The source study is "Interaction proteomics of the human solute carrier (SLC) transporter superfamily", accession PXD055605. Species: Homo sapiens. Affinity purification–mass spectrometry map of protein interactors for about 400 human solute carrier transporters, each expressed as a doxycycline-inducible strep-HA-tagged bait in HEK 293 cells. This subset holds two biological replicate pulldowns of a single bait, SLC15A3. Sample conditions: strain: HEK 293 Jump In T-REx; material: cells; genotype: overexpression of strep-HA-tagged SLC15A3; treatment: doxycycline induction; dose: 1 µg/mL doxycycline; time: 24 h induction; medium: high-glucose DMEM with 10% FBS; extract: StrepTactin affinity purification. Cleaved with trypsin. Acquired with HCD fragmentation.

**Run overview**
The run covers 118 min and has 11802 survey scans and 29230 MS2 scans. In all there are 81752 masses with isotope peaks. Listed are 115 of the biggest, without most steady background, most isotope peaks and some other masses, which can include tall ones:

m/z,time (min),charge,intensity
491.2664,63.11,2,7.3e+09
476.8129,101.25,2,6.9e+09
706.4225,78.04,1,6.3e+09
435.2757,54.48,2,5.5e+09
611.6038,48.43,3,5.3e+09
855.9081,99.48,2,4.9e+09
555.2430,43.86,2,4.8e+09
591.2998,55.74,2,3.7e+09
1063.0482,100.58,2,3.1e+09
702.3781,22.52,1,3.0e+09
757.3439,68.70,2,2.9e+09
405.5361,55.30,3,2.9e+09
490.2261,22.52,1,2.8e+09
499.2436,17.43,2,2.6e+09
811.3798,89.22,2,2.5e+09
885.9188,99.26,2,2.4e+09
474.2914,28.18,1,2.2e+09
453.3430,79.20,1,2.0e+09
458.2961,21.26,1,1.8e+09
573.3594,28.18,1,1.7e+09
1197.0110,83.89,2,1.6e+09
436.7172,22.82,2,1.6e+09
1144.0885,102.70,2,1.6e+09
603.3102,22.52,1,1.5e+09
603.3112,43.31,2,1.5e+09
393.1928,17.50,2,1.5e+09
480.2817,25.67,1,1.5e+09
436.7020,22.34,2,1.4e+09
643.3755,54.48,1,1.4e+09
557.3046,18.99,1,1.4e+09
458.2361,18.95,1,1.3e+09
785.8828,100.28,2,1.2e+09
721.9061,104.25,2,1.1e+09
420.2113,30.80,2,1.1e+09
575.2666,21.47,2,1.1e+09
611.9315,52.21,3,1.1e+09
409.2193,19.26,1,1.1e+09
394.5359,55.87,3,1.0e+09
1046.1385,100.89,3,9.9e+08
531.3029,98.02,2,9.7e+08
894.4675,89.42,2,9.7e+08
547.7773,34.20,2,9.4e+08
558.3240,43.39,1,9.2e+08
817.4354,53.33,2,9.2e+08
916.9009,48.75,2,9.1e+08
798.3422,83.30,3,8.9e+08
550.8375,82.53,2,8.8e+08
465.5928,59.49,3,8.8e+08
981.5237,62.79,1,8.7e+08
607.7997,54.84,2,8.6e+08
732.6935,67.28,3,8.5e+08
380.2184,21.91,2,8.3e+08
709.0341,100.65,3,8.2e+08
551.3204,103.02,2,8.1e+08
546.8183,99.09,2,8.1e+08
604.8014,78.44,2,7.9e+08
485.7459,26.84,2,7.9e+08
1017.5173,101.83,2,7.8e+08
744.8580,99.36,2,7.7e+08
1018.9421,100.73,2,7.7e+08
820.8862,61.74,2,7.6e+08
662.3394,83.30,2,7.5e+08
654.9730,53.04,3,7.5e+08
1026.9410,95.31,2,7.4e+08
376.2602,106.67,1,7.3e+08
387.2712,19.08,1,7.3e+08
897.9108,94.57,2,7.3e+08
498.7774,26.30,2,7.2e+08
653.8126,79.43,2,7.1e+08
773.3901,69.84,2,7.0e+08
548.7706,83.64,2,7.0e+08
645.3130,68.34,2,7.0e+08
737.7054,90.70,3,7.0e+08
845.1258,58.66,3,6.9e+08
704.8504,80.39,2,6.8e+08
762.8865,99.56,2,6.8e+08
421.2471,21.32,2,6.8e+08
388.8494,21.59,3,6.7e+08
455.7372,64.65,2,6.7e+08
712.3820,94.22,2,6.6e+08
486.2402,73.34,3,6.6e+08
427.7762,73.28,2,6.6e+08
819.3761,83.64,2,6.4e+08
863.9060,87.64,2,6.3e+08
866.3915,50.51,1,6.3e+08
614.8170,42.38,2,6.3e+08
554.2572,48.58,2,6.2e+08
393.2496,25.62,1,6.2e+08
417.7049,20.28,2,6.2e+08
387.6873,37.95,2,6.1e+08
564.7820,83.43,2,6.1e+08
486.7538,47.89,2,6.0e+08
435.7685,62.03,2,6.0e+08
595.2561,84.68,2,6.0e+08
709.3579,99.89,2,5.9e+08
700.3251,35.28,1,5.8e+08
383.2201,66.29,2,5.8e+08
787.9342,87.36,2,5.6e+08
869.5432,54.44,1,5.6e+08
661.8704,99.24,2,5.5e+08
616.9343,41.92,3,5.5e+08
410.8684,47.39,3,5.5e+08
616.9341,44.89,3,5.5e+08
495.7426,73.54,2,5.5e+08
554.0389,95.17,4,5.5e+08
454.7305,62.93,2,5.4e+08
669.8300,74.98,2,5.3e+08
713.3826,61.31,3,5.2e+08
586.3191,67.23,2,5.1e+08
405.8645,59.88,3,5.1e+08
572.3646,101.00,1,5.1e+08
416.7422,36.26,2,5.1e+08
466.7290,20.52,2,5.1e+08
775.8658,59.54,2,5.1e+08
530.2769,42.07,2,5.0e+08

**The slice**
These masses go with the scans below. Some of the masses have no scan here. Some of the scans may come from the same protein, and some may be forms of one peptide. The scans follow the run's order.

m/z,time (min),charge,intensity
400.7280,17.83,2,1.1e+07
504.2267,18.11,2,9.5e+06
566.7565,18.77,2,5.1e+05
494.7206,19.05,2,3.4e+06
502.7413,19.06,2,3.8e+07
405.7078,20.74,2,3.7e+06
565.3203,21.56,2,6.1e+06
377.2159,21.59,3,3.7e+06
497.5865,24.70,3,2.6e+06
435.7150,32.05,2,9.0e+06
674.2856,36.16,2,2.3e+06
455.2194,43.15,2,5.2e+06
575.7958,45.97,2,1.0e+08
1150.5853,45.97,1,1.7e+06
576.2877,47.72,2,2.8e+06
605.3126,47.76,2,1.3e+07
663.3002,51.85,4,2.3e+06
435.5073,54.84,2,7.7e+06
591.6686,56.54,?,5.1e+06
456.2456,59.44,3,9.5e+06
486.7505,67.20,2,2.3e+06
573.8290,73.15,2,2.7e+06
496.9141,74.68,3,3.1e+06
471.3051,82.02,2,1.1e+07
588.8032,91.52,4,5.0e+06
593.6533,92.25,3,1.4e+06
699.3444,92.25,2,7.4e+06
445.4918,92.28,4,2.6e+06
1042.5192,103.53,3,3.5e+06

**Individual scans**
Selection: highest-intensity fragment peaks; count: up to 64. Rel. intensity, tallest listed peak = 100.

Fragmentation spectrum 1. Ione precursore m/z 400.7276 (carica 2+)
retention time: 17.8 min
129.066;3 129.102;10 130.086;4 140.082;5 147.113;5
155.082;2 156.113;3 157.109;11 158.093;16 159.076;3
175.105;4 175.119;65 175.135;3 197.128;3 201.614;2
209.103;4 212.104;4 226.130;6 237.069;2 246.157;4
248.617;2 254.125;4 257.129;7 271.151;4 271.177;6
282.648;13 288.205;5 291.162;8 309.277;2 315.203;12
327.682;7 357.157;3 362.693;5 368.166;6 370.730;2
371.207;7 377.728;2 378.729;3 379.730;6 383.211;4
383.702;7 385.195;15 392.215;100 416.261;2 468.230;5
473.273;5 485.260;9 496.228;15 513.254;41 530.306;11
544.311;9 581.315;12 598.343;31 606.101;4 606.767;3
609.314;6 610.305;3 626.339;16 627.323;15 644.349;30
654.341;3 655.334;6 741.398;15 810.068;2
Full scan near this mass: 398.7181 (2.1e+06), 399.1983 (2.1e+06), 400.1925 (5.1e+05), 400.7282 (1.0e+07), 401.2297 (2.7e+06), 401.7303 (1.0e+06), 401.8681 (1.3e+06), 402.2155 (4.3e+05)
Labelled peaks:
392.215 precursor-NH3²⁺
175.119 y_1
513.254 b_7
598.343 a_8
644.349 y_8
158.093 y_1-NH3
626.339 b_8
496.228 b_7-NH3
627.323 y_8-NH3
385.195 b_5
530.306 y_6
157.109 y_1-H2O
485.260 a_7
257.129 b_7²⁺
609.314 b_8-NH3
271.177 y_2-NH3
368.166 b_5-NH3
288.205 y_2
254.125 b_3-NH3
271.151 b_3
129.066 internal GA
416.261 y_4
248.617 b_7-NH3²⁺
Ranked matches: {"RGGGGGAIR": "70%"}

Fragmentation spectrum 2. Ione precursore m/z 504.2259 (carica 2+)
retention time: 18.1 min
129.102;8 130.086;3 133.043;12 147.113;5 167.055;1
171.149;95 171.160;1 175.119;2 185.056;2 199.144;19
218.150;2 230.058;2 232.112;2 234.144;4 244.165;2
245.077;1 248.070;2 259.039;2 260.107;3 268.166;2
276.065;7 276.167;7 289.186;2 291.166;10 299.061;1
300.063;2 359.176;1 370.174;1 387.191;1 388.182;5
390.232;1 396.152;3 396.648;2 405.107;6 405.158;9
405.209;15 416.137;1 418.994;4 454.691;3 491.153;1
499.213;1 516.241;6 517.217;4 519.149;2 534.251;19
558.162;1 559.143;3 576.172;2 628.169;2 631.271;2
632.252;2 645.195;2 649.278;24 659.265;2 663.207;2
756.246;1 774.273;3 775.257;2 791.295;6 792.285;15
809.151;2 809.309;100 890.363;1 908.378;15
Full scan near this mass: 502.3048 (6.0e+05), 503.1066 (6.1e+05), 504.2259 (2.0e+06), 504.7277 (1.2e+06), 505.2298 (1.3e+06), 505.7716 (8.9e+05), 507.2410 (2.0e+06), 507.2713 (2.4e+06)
Labelled peaks:
809.309 y_7
171.149 a_2
649.278 y_6
199.144 b_2
534.251 y_5
792.285 y_7-NH3
908.378 y_8
405.209 y_4
133.043 imm. C(cam)
291.166 y_3
405.158 y_7²⁺
129.102 y_1-H2O
276.065 internal C(cam)D
405.107 internal C(cam)DE
791.295 y_7-H2O
516.241 y_5-H2O
147.113 y_1
388.182 y_4-NH3
234.144 y_2
454.691 y_8²⁺
396.152 y_7-H2O²⁺
260.107 internal VC(cam)
130.086 y_1-NH3
519.149 internal C(cam)DEN
232.112 internal VC(cam)-CO
632.252 y_6-NH3
631.271 y_6-H2O
396.648 y_7-NH3²⁺
248.070 internal C(cam)D-CO
359.176 b_3
245.077 internal DE
890.363 y_8-H2O
Ranked matches: {"VVC(cam)DENGSK": "99%"}
Source protein: Polyadenylate-binding protein 1 (PABPC1, P11940) (or a close relative)

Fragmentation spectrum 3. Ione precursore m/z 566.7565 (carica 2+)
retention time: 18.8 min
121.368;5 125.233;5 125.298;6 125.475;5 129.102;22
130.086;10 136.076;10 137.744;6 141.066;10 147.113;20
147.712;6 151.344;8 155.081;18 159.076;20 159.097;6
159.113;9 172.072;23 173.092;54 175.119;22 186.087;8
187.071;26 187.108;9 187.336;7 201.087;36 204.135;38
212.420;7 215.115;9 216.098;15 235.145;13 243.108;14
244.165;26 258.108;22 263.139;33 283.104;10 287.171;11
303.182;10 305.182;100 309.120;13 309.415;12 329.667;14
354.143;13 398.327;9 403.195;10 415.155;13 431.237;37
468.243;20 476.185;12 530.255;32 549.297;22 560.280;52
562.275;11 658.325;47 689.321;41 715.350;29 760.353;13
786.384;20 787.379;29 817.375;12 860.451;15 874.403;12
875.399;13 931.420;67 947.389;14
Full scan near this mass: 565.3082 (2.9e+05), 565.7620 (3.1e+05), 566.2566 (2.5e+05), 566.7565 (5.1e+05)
Labelled peaks:
560.280 y_4
689.321 y_5
431.237 y_3
175.119 y_1
258.108 b_2
875.399 y_6
Ranked matches: {"EQWEEQQR": "95%"}
Source protein: U2 small nuclear ribonucleoprotein auxiliary factor 35 kDa subunit-related protein 2 (ZRSR2, Q15696)
Looks chimeric with: AEGGGAEEGAGAR, 2+, precursor 566.25. Ions: b_2 201.087, y_8 760.353, y_9 817.375, y_10 874.403, y_11 931.420

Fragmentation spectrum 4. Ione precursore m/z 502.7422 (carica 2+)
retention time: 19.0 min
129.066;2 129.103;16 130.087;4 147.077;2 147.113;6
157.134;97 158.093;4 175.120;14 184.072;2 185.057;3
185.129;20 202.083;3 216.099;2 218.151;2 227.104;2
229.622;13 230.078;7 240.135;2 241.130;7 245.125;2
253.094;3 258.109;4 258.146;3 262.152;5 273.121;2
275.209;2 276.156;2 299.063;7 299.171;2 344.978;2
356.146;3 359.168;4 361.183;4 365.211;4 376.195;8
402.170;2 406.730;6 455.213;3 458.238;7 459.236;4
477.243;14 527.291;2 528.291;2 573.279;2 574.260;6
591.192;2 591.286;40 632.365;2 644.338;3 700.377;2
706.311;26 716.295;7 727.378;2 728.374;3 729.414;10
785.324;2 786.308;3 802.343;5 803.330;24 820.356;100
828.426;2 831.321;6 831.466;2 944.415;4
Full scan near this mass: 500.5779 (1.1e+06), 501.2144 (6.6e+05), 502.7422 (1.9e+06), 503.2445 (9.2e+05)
Labelled peaks:
820.356 y_7
157.134 a_2
591.286 y_5
706.311 y_6
803.330 y_7-NH3
185.129 b_2
477.243 y_4
175.120 y_1
376.195 y_3
230.078 internal ND
574.260 y_5-NH3
262.152 y_2
802.343 y_7-H2O
158.093 y_1-NH3
359.168 y_3-NH3
459.236 y_4-H2O
202.083 internal NS
184.072 internal NS-H2O
216.099 internal NT
573.279 y_5-H2O
245.125 y_2-NH3
299.171 b_3
402.170 y_7-NH3²⁺
Ranked matches: {"AINDNTNSR": "99%"}
Source protein: Transmembrane emp24 domain-containing protein 2 (TMED2, Q15363)

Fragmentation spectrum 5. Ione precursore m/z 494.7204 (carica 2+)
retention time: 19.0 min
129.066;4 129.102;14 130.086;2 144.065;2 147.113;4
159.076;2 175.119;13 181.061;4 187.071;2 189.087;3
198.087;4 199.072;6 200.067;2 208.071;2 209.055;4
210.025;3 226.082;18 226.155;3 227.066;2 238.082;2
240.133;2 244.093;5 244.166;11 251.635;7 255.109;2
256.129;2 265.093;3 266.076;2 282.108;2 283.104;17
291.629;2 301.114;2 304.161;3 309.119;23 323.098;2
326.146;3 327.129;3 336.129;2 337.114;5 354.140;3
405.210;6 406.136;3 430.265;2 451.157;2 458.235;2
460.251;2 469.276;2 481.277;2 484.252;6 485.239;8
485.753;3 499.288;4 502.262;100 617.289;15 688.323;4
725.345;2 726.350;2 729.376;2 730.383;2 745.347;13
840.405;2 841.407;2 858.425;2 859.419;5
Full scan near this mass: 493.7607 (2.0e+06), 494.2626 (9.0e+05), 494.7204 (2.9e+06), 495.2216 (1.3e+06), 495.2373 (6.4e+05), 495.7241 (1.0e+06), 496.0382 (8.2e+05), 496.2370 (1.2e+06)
Labelled peaks:
502.262 y_4
226.082 b_2-H2O
283.104 b_3-H2O
617.289 y_5
175.119 y_1
745.347 y_7
485.239 y_4-NH3
251.635 y_4²⁺
484.252 y_4-H2O
405.210 y_3
244.093 b_2
129.066 internal GA
688.323 y_6
354.140 b_4-H2O
304.161 y_2
187.071 internal AD
227.066 b_2-NH3
301.114 b_3
159.076 internal AD-CO
Ranked matches: {"ENGADPTER": "99%"}
Source protein: Sphingosine-1-phosphate phosphatase 2 (SGPP2, Q8IWX5)
Looks chimeric with: KEETPGTPK, 2+, precursor 493.76. Ions: y_1 147.113, y_2 244.166, y_5 499.288, y_7 729.376, b_8 840.405, y_8 858.425

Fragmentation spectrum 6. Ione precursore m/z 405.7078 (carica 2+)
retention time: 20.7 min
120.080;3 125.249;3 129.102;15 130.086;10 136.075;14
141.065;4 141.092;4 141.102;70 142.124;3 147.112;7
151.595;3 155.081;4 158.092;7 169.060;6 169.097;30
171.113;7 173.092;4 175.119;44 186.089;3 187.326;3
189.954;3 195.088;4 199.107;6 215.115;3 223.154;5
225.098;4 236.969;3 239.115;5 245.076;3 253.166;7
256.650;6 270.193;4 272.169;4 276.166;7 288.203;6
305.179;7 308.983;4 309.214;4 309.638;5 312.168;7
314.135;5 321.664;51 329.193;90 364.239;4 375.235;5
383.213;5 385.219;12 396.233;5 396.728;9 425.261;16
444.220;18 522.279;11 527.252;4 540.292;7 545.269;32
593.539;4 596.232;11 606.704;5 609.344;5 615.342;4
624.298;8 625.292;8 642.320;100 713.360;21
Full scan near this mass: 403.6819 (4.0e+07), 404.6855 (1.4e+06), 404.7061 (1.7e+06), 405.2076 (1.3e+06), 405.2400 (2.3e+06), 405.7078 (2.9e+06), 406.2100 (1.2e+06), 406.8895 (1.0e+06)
Labelled peaks:
642.320 y_6
329.193 y_3
141.102 a_2
321.664 y_6²⁺
175.119 y_1
545.269 y_5
169.097 b_2
713.360 y_7
444.220 y_4
625.292 y_6-NH3
171.113 internal PT-CO
312.168 y_3-NH3
158.092 y_1-NH3
199.107 internal PT
314.135 internal PTD
527.252 y_5-H2O
155.081 internal GP
272.169 y_2
Ranked matches: {"PAPTDGPR": "99%"}
Source protein: Ceramide synthase 4 (CERS4, Q9HA82)

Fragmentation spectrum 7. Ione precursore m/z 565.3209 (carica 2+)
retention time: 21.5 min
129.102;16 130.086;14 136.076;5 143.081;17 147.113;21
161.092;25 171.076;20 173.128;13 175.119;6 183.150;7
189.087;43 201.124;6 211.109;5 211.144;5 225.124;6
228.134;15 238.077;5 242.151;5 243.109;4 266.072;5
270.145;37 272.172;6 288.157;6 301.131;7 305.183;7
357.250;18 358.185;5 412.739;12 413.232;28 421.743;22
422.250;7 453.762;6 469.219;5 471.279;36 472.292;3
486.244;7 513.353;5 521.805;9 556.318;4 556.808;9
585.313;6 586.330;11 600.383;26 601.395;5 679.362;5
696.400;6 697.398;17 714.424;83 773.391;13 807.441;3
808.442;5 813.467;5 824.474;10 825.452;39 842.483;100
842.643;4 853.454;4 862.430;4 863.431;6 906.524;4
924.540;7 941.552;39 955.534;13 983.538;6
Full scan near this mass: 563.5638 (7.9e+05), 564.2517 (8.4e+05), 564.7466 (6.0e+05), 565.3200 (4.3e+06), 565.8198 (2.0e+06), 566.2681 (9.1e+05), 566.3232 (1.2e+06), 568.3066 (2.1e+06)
Labelled peaks:
842.483 y_7
714.424 y_6
189.087 b_2
825.452 y_7-NH3
941.552 y_8
270.145 b_3-H2O
471.279 y_8²⁺
413.232 y_7-NH3²⁺
600.383 y_5
161.092 a_2
421.743 y_7²⁺
147.113 y_1
171.076 b_2-H2O
357.250 y_3
697.398 y_6-NH3
129.102 y_1-H2O
228.134 internal VQ
130.086 y_1-NH3
773.391 b_7
173.128 internal TV-CO
412.739 y_7-H2O²⁺
824.474 y_7-H2O
521.805 y_9²⁺
556.808 precursor-NH3²⁺
486.244 internal QNSR
183.150 internal PI-CO
201.124 internal TV
288.157 b_3
358.185 internal NSR
211.144 internal PI
513.353 y_4
243.109 internal QN
556.318 precursor-H2O²⁺
Ranked matches: {"STVQNSRPIK": "99%"}
Source protein: DnaJ homolog subfamily C member 1 (DNAJC1, Q96KC8)

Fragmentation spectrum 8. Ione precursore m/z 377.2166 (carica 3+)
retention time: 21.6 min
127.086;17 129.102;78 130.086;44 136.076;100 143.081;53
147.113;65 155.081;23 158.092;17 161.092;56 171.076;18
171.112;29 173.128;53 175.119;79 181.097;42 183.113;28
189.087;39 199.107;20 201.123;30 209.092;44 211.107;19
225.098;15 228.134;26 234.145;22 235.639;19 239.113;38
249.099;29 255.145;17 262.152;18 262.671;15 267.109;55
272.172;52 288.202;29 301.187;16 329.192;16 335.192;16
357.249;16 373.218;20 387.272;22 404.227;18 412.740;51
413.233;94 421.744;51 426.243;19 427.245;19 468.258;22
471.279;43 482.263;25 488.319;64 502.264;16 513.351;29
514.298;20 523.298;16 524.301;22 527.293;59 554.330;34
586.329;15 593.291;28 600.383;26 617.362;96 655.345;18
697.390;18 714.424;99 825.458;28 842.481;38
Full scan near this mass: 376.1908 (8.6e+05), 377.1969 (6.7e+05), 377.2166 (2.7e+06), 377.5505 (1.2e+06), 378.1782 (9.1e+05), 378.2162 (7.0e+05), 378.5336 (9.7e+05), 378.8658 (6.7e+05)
Same neutral mass as scan 7, at another charge and at about the same time. Shared peaks include scan 7's y_1, y_3, y_4, y_5, y_6, y_7, y_7²⁺ and y_8²⁺.
Labelled peaks:
714.424 y_6
413.233 y_7-NH3²⁺
129.102 y_1-H2O
147.113 y_1
161.092 a_2
412.740 y_7-H2O²⁺
421.744 y_7²⁺
130.086 y_1-NH3
471.279 y_8²⁺
189.087 b_2
842.481 y_7
513.351 y_4
825.458 y_7-NH3
600.383 y_5
171.076 b_2-H2O
357.249 y_3
Ranked matches: {"STVQNSRPIK": "99%"}
Source protein: DnaJ homolog subfamily C member 1 (DNAJC1, Q96KC8)

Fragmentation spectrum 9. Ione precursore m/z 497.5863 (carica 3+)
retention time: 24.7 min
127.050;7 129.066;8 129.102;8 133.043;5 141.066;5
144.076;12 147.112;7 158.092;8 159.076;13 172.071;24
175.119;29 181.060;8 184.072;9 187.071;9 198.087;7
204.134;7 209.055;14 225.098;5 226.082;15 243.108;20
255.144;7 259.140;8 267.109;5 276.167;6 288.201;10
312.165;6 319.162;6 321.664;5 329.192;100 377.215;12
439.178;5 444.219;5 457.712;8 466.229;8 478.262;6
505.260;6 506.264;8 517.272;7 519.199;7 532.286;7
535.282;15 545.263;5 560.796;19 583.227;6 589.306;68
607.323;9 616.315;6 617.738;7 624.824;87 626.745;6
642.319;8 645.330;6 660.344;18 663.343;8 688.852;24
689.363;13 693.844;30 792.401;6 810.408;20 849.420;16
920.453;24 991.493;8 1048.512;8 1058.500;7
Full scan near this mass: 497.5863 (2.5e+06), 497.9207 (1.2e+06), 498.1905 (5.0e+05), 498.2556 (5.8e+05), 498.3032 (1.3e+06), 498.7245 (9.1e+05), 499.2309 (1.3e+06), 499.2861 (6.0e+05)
Against scan 6, this peptide measures about 680.34 Da heavier. Recurring here: scan 6's y_1, y_3, y_4, y_5, y_6 and y_6²⁺.
Labelled peaks:
329.192 y_3
624.824 y_13²⁺
589.306 y_12²⁺
175.119 y_1
688.852 y_15²⁺
172.071 b_2
810.408 y_8
243.108 b_3
560.796 y_11²⁺
660.344 y_14²⁺
226.082 b_3-NH3
144.076 a_2
158.092 y_1-NH3
642.319 y_6
129.066 internal GA
532.286 y_10²⁺
255.144 y_2-NH3
616.315 y_13-NH3²⁺
792.401 y_8-H2O
312.165 y_3-NH3
225.098 b_3-H2O
444.219 y_4
545.263 y_5
321.664 y_6²⁺
Ranked matches: {"NGAAGGPRPAPTDGPR": "99%"}
Source protein: Ceramide synthase 4 (CERS4, Q9HA82)

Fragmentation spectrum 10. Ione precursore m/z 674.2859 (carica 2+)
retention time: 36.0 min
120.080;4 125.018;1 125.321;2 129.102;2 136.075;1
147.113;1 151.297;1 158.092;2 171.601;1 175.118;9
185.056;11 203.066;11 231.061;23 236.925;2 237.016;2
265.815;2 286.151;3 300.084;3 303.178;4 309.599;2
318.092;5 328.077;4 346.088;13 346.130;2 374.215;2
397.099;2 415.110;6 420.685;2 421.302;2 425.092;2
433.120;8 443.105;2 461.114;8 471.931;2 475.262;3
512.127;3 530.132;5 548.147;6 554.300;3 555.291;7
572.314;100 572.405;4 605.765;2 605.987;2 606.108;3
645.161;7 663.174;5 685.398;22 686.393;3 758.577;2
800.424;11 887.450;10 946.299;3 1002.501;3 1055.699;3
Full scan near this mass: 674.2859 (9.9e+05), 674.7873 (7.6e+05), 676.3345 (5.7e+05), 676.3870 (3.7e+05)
Labelled peaks:
572.314 y_5
231.061 b_2
685.398 y_6
346.088 b_3
800.424 y_7
203.066 a_2
887.450 y_8
175.118 y_1
461.114 b_4
433.120 a_4
555.291 y_5-NH3
645.161 b_6-H2O
548.147 b_5
663.174 b_6
530.132 b_5-H2O
318.092 a_3
303.178 y_2
328.077 b_3-H2O
475.262 y_4
554.300 y_5-H2O
286.151 y_2-NH3
443.105 b_4-H2O
374.215 y_3
158.092 y_1-NH3
Ranked matches: {"DDDDSDIPTAQR": "99%"}
Source protein: C-Jun-amino-terminal kinase-interacting protein 4 (SPAG9, O60271)

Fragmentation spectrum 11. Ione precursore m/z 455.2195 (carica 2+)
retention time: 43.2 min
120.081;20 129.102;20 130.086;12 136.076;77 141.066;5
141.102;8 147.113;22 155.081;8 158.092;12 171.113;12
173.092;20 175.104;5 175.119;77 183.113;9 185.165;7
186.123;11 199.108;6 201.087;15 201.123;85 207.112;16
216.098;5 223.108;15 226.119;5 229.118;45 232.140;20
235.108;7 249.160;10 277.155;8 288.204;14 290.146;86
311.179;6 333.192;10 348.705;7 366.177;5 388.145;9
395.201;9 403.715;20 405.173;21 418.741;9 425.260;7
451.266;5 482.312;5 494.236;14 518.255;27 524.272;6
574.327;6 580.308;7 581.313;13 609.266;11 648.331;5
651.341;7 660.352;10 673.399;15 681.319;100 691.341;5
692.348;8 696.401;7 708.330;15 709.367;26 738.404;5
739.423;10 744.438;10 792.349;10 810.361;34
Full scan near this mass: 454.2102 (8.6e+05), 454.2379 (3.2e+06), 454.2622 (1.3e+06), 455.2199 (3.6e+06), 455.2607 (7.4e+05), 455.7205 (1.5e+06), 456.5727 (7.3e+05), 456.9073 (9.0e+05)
Labelled peaks:
681.319 y_5
290.146 y_2
201.123 a_2
175.119 y_1
136.076 imm. Y
229.118 b_2
810.361 y_6
518.255 y_4
405.173 y_3
158.092 y_1-NH3
249.160 internal YL-CO
792.349 y_6-H2O
388.145 y_3-NH3
277.155 internal YL
Ranked matches: {"VEYLDDR": "99%"}
Source protein: Cellular tumor antigen p53 (TP53, P04637)

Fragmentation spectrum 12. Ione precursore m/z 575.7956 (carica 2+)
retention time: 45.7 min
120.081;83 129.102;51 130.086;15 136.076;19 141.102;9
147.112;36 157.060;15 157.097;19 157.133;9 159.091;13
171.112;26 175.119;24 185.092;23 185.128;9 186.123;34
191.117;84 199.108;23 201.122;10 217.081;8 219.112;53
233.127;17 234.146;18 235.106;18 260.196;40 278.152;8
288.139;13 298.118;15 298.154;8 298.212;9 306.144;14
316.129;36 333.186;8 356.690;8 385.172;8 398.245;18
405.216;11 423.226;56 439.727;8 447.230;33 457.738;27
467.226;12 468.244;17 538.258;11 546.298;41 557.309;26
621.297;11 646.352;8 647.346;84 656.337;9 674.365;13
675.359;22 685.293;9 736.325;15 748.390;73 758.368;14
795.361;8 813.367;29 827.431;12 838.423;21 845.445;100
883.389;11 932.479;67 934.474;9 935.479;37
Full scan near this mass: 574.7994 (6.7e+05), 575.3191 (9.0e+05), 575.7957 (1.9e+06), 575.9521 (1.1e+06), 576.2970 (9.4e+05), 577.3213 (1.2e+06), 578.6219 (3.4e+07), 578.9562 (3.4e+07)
Labelled peaks:
845.445 y_8
647.346 y_6
191.117 a_2
120.081 imm. F
748.390 y_7
932.479 y_9
423.226 y_8²⁺
219.112 b_2
546.298 y_5
447.230 y_4
457.738 y_9-H2O²⁺
171.112 internal PT-CO
175.119 y_1
185.092 internal SP
199.108 internal PT
157.097 internal SP-CO
235.106 internal FS
306.144 b_3
827.431 y_8-H2O
201.122 internal TV
278.152 a_3
333.186 y_3
Ranked matches: {"AFSPTTVNTGR": "99%"}
Source protein: Protein transport protein Sec61 subunit alpha isoform 1 (SEC61A1, P61619)

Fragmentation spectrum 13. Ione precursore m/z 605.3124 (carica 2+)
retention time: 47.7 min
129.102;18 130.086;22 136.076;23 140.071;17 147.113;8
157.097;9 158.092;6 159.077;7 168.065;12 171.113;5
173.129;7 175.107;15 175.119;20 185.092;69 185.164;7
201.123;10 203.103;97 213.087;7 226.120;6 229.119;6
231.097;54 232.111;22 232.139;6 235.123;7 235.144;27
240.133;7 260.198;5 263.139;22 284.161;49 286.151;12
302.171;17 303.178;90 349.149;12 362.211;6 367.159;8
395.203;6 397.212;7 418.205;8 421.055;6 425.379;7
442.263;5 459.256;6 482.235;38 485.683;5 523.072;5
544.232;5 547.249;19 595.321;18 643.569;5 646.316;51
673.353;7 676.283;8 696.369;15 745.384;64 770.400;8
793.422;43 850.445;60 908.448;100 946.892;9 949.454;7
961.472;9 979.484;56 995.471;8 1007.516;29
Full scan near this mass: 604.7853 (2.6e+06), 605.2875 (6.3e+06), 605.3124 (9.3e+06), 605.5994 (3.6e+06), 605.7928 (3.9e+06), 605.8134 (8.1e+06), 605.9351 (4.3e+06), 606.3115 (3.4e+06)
Labelled peaks:
908.448 y_7
203.103 b_2
303.178 y_2
185.092 b_2-H2O
745.384 y_6
646.316 y_5
284.161 b_3-H2O
1007.516 y_8
235.144 internal VY-CO
136.076 imm. Y
263.139 internal VY
175.119 y_1
547.249 y_4
302.171 b_3
175.107 a_2
286.151 y_2-NH3
201.123 internal TV
418.205 y_3
173.129 internal TV-CO
229.119 internal VE
158.092 y_1-NH3
362.211 internal VYV
Ranked matches: {"TTVYVVEDQR": "90%"}
Source protein: Cysteine-rich and transmembrane domain-containing protein 1 (CYSTM1, Q9H1C7)

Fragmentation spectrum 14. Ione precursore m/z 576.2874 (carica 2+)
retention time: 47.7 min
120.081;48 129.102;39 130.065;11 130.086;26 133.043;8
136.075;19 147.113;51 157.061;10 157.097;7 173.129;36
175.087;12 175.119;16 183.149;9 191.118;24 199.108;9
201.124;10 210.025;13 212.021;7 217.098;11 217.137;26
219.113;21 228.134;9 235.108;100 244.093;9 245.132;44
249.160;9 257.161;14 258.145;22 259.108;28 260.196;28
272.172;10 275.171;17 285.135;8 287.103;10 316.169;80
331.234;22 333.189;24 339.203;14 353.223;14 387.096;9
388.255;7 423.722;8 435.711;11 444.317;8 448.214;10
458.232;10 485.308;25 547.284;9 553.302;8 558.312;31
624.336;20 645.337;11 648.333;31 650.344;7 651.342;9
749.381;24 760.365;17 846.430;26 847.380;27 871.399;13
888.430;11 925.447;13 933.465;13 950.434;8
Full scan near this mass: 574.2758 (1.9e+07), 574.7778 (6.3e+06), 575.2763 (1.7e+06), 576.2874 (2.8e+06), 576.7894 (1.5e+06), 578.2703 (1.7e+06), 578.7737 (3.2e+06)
Against scan 12, this peptide measures about 0.98 Da heavier. Shared peaks include scan 12's b_2, y_1 and y_3. Shifted by that mass: that scan's y_4 to 448.214, y_5 to 547.284, y_6 to 648.333, y_7 to 749.381, y_8 to 846.430.
Labelled peaks:
120.081 imm. F
648.333 y_6
846.430 y_8
191.118 a_2
333.189 y_3
749.381 y_7
219.113 b_2
175.119 y_1
933.465 y_9
448.214 y_4
458.232 y_9-H2O²⁺
547.284 y_5
423.722 y_8²⁺
Ranked matches: {"AFSPTTVN(deam)TGR": "99%"}
Source protein: Protein transport protein Sec61 subunit alpha isoform 1 (SEC61A1, P61619)

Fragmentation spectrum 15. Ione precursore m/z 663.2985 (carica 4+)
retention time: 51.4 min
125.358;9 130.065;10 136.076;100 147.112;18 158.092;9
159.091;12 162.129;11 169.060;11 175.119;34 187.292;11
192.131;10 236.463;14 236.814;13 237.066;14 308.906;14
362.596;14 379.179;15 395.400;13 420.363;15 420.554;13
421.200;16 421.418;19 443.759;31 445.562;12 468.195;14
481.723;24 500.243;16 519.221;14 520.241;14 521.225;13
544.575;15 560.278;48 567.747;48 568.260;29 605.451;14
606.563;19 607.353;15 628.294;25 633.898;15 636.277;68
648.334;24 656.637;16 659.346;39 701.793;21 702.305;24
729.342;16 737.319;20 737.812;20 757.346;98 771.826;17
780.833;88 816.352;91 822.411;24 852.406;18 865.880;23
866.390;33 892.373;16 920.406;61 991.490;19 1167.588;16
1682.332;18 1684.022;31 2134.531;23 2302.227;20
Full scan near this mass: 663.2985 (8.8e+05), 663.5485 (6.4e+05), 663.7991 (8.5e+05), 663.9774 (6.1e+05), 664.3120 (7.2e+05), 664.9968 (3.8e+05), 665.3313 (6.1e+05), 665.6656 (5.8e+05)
Labelled peaks:
136.076 imm. Y
757.346 b_6
816.352 y_14²⁺
780.833 y_13²⁺
636.277 y_10²⁺
920.406 b_7
567.747 y_9²⁺
175.119 y_1
628.294 b_5
481.723 y_7²⁺
865.880 y_15²⁺
701.793 y_11²⁺
737.319 y_12²⁺
771.826 y_13-H2O²⁺
500.243 b_4
379.179 b_6²⁺
544.575 y_14³⁺
520.241 internal QEYV
468.195 y_11³⁺
158.092 y_1-NH3
Ranked matches: {"DRVEQEYVASAMHGDSHDRYER": "99%"}
Source protein: Mechanosensitive cation channel TMEM63B (TMEM63B, Q5T3F8)

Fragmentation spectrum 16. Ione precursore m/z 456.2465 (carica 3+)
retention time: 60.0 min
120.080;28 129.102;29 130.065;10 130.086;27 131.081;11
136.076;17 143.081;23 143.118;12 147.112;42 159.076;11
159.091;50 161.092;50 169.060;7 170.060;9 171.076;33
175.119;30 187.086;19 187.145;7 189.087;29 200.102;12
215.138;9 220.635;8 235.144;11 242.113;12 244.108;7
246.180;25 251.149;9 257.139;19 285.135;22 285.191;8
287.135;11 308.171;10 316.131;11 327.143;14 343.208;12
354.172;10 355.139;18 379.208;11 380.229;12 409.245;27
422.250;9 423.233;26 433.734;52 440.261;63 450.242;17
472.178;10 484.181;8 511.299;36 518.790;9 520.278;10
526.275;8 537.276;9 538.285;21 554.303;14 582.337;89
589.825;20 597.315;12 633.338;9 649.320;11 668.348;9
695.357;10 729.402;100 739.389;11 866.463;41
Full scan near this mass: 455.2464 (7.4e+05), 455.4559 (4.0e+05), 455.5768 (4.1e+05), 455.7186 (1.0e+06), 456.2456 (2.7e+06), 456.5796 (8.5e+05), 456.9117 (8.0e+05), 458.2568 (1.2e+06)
Labelled peaks: no ion series assigned
Ranked matches: unassigned

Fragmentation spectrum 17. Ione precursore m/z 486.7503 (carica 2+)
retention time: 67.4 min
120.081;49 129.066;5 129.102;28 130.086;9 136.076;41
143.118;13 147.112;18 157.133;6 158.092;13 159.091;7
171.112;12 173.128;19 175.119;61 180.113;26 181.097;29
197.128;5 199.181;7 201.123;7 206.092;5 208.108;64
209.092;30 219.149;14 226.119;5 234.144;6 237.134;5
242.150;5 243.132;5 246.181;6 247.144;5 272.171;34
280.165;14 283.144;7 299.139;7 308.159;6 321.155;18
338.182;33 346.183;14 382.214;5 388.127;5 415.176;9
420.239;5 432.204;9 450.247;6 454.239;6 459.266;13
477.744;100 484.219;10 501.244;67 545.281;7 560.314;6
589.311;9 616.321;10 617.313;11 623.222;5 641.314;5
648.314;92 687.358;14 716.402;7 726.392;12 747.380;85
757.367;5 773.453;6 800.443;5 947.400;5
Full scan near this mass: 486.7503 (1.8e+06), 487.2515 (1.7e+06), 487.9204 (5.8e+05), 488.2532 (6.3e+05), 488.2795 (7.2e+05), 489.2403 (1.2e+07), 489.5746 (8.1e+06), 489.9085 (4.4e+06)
Labelled peaks:
477.744 precursor-H2O²⁺
648.314 y_4
747.380 y_5
501.244 y_3
208.108 b_2-H2O
175.119 y_1
120.081 imm. F
136.076 imm. Y
338.182 y_2
209.092 b_2-NH3
321.155 y_2-NH3
219.149 internal VF-CO
158.092 y_1-NH3
617.313 b_5-H2O
484.219 y_3-NH3
308.159 b_3-NH3
247.144 internal VF
226.119 b_2
197.128 internal PV
Ranked matches: {"QPVFYYR": "99%"}
Source protein: DnaJ homolog subfamily C member 1 (DNAJC1, Q96KC8)

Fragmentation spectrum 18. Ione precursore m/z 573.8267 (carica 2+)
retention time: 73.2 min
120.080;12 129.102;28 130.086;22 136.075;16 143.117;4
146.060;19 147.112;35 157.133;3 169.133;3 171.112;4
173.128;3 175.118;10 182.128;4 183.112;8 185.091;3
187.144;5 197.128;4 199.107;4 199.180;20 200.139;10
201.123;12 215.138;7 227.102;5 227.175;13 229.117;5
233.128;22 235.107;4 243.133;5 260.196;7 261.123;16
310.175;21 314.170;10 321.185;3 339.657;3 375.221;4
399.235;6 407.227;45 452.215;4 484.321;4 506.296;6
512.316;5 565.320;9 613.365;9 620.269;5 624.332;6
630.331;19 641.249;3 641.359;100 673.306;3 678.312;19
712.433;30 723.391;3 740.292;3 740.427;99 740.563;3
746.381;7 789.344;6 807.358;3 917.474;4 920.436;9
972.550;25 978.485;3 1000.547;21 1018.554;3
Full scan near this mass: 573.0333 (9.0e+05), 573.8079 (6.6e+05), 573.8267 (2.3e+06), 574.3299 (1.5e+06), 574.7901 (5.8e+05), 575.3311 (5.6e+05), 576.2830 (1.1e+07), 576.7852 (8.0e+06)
Labelled peaks:
641.359 b_5
740.427 b_6
407.227 y_3
147.112 y_1
712.433 a_6
129.102 y_1-H2O
972.550 a_8
130.086 y_1-NH3
233.128 internal PY-CO
310.175 y_2
1000.547 b_8
136.075 imm. Y
261.123 internal PY
201.123 internal EV-CO
613.365 a_5
565.320 precursor-NH3²⁺
215.138 internal LE-CO
506.296 y_4
399.235 b_3
624.332 b_5-NH3
512.316 b_4
229.117 internal EV
243.133 internal LE
197.128 internal VP
484.321 a_4
321.185 b_5²⁺
169.133 internal VP-CO
Ranked matches: {"RLEIEVPYK": "99%"}
Source protein: Sphingosine-1-phosphate phosphatase 2 (SGPP2, Q8IWX5)

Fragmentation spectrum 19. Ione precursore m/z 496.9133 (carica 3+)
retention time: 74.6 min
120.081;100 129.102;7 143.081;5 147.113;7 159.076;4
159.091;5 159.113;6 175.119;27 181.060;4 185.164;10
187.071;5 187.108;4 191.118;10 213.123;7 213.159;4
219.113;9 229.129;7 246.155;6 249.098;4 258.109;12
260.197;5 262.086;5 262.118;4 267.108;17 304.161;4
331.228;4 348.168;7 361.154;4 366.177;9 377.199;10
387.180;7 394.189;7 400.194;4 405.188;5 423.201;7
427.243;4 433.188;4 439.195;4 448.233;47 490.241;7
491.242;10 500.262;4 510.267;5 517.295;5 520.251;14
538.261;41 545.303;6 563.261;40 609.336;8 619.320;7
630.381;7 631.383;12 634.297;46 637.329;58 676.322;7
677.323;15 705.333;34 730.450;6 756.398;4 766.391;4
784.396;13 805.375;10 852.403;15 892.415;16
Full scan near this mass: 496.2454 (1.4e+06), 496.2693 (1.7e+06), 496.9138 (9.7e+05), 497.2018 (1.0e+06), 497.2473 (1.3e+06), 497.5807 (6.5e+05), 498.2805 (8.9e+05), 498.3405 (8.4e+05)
Labelled peaks:
120.081 imm. F
637.329 b_6
448.233 y_4
634.297 y_6
538.261 b_5
563.261 y_5
705.333 y_7
175.119 y_1
267.108 b_2
852.403 y_8
520.251 b_5-H2O
784.396 b_7
258.109 internal AAD
377.199 y_3
191.118 internal FA-CO
491.242 precursor-NH3³⁺
219.113 internal FA
366.177 b_3
609.336 a_6
348.168 b_3-H2O
619.320 b_6-H2O
229.129 y_2-NH3
246.155 y_2
187.071 internal AD
510.267 a_5
143.081 internal AA
249.098 b_2-H2O
159.076 internal AD-CO
756.398 a_7
766.391 b_7-H2O
Ranked matches: {"HEVTAVFAADAMAR": "99%"}
Source protein: 2-hydroxyacyl-CoA lyase 2 (ILVBL, A1L0T0)

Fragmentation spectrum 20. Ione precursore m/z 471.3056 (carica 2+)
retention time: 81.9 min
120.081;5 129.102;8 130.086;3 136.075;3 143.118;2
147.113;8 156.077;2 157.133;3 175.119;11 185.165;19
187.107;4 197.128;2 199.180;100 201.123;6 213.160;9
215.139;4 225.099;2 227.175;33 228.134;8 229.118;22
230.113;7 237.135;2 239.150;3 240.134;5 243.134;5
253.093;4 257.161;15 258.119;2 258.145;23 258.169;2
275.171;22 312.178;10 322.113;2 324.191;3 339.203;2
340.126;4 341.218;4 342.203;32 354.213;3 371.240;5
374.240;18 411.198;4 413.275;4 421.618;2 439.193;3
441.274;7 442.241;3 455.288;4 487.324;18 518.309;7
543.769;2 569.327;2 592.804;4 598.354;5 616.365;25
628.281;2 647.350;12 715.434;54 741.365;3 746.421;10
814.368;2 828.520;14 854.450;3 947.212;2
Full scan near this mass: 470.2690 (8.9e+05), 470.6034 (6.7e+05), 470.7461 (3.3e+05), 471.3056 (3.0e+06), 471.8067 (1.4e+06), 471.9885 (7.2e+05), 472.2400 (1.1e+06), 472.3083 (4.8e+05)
Labelled peaks:
199.180 a_2
715.434 y_6
227.175 b_2
342.203 internal LVE
616.365 y_5
258.145 y_2-NH3
275.171 y_2
229.118 internal VE
185.165 internal LV-CO
374.240 y_3
487.324 y_4
257.161 y_2-H2O
828.520 y_7
213.160 internal LV
228.134 internal VQ
147.113 y_1
129.102 y_1-H2O
201.123 internal VE-CO
243.134 internal EL
598.354 y_5-H2O
341.218 internal LVQ
455.288 b_4
215.139 internal EL-CO
324.191 internal LVE-H2O
130.086 y_1-NH3
Ranked matches: {"LLVELVQK": "99%"}
Source protein: DnaJ homolog subfamily C member 1 (DNAJC1, Q96KC8)

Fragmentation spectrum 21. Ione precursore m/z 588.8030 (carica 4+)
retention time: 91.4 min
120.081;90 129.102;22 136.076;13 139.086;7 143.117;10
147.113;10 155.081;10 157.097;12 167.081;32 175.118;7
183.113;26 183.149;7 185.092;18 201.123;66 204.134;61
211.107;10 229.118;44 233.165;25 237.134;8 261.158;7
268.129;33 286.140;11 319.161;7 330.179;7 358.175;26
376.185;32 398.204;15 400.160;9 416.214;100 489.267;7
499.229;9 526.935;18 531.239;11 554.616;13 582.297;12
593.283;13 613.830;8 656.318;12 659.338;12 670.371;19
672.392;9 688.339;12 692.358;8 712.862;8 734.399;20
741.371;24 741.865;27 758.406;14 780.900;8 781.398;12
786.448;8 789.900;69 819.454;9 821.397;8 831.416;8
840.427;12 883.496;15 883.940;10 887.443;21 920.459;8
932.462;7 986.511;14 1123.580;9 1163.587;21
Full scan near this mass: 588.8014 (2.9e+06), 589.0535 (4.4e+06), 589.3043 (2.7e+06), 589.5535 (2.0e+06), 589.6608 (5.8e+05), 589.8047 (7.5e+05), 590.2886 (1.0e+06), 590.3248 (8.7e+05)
Labelled peaks:
416.214 y_4
120.081 imm. F
789.900 y_15²⁺
201.123 a_2
204.134 y_2
229.118 b_2
268.129 internal PST-H2O
376.185 b_3
167.081 internal PS-H2O
358.175 b_3-H2O
233.165 internal FL-CO
741.371 y_14²⁺
129.102 y_1-H2O
887.443 y_8
185.092 internal PS
526.935 y_15³⁺
398.204 y_4-H2O
758.406 y_7
986.511 y_9
593.283 internal PGLGMH
781.398 y_15-NH3²⁺
656.318 y_12²⁺
659.338 y_6
840.427 y_16²⁺
157.097 internal PS-CO
531.239 y_5
286.140 internal PST
883.940 y_17²⁺
155.081 internal PG
211.107 b_2-H2O
147.113 y_1
1123.580 y_10
831.416 y_16-H2O²⁺
237.134 internal HV
780.900 y_15-H2O²⁺
712.862 y_13²⁺
261.158 internal FL
489.267 b_4
319.161 y_3
932.462 y_18²⁺
Ranked matches: {"EVFLPSTPGLGMHVEVKDPDGK": "99%"}
Source protein: Transmembrane emp24 domain-containing protein 4 (TMED4, Q7Z7H5)

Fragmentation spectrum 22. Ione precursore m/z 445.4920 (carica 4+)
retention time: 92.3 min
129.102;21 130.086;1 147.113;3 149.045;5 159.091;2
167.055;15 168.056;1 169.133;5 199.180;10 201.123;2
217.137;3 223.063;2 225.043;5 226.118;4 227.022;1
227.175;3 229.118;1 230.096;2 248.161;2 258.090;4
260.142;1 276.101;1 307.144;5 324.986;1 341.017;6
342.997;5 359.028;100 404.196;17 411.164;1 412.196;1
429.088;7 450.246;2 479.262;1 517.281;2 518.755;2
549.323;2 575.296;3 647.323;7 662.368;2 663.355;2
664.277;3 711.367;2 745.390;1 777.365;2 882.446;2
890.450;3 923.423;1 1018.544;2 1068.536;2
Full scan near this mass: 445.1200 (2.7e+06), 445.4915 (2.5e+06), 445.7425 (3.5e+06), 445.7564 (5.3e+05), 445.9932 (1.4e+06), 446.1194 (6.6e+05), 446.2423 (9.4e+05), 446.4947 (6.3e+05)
Labelled peaks:
129.102 y_1-H2O
404.196 y_3
199.180 a_2
647.323 y_10²⁺
307.144 y_2
575.296 b_9²⁺
227.175 b_2
147.113 y_1
711.367 y_11²⁺
777.365 internal PQWHDL
517.281 y_4
1068.536 y_8
159.091 imm. W
882.446 y_7
745.390 y_6
412.196 internal PQW
130.086 y_1-NH3
479.262 internal HDLL
Ranked matches: {"LLMKPQWHDLLPC(cam)K": "99%"}
Source protein: DnaJ homolog subfamily C member 1 (DNAJC1, Q96KC8)

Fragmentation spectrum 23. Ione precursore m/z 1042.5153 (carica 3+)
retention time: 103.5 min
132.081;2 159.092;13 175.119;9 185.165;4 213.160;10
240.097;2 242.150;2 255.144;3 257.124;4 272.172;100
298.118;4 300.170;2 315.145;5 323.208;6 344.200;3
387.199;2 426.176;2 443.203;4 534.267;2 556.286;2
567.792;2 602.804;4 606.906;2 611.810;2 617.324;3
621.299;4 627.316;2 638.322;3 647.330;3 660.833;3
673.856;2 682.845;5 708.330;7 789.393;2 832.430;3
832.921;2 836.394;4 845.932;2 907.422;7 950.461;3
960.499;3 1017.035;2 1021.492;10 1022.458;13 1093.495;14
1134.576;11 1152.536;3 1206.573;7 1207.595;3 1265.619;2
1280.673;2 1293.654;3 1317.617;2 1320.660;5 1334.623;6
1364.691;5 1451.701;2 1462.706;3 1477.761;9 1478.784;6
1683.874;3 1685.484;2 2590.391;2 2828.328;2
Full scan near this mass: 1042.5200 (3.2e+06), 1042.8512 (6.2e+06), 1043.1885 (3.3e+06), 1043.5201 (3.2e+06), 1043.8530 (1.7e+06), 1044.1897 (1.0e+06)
Labelled peaks: no ion series assigned
Ranked matches: no reliable match

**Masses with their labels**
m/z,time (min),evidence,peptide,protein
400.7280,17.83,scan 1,RGGGGGAIR (uncertain),-
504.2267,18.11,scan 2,VVC(cam)DENGSK,PABPC1 (or a close relative)
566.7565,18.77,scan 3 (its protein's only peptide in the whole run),EQWEEQQR,ZRSR2 (rests on one peptide)
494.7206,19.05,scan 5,ENGADPTER,SGPP2
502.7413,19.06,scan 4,AINDNTNSR,TMED2
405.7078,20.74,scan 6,PAPTDGPR,CERS4
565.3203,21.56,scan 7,STVQNSRPIK,DNAJC1
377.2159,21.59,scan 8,STVQNSRPIK,DNAJC1
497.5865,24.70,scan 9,NGAAGGPRPAPTDGPR,CERS4
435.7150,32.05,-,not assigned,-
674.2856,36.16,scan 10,DDDDSDIPTAQR,SPAG9
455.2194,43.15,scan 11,VEYLDDR,TP53
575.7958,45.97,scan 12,AFSPTTVNTGR,SEC61A1
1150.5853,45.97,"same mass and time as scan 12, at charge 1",AFSPTTVNTGR,SEC61A1
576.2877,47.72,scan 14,AFSPTTVN(deam)TGR,SEC61A1
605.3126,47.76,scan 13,TTVYVVEDQR,CYSTM1
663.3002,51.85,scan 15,DRVEQEYVASAMHGDSHDRYER,TMEM63B
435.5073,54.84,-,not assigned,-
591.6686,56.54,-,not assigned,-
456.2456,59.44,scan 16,not assigned,-
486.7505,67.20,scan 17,QPVFYYR,DNAJC1
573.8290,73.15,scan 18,RLEIEVPYK,SGPP2
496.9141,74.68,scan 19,HEVTAVFAADAMAR,ILVBL
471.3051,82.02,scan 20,LLVELVQK,DNAJC1
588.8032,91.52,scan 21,EVFLPSTPGLGMHVEVKDPDGK,TMED4
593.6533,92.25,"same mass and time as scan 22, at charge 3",LLMKPQWHDLLPC(cam)K,DNAJC1
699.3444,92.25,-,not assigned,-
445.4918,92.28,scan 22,LLMKPQWHDLLPC(cam)K,DNAJC1
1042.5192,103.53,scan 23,not assigned,-

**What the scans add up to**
- Scans 5 and 18: 2 peptides of Sphingosine-1-phosphate phosphatase 2 (SGPP2, Q8IWX5). These scans cover residues 33-41 and 366-374 of its 399 residues.
- Scans 6 and 9: 2 peptides of Ceramide synthase 4 (CERS4, Q9HA82). These scans cover residues 364-379 of its 394 residues.
- Scans 7, 8, 17, 20 and 22: 4 peptides of DnaJ homolog subfamily C member 1 (DNAJC1, Q96KC8). These scans cover residues 138-144, 213-226, 392-401 and 541-548 of its 554 residues.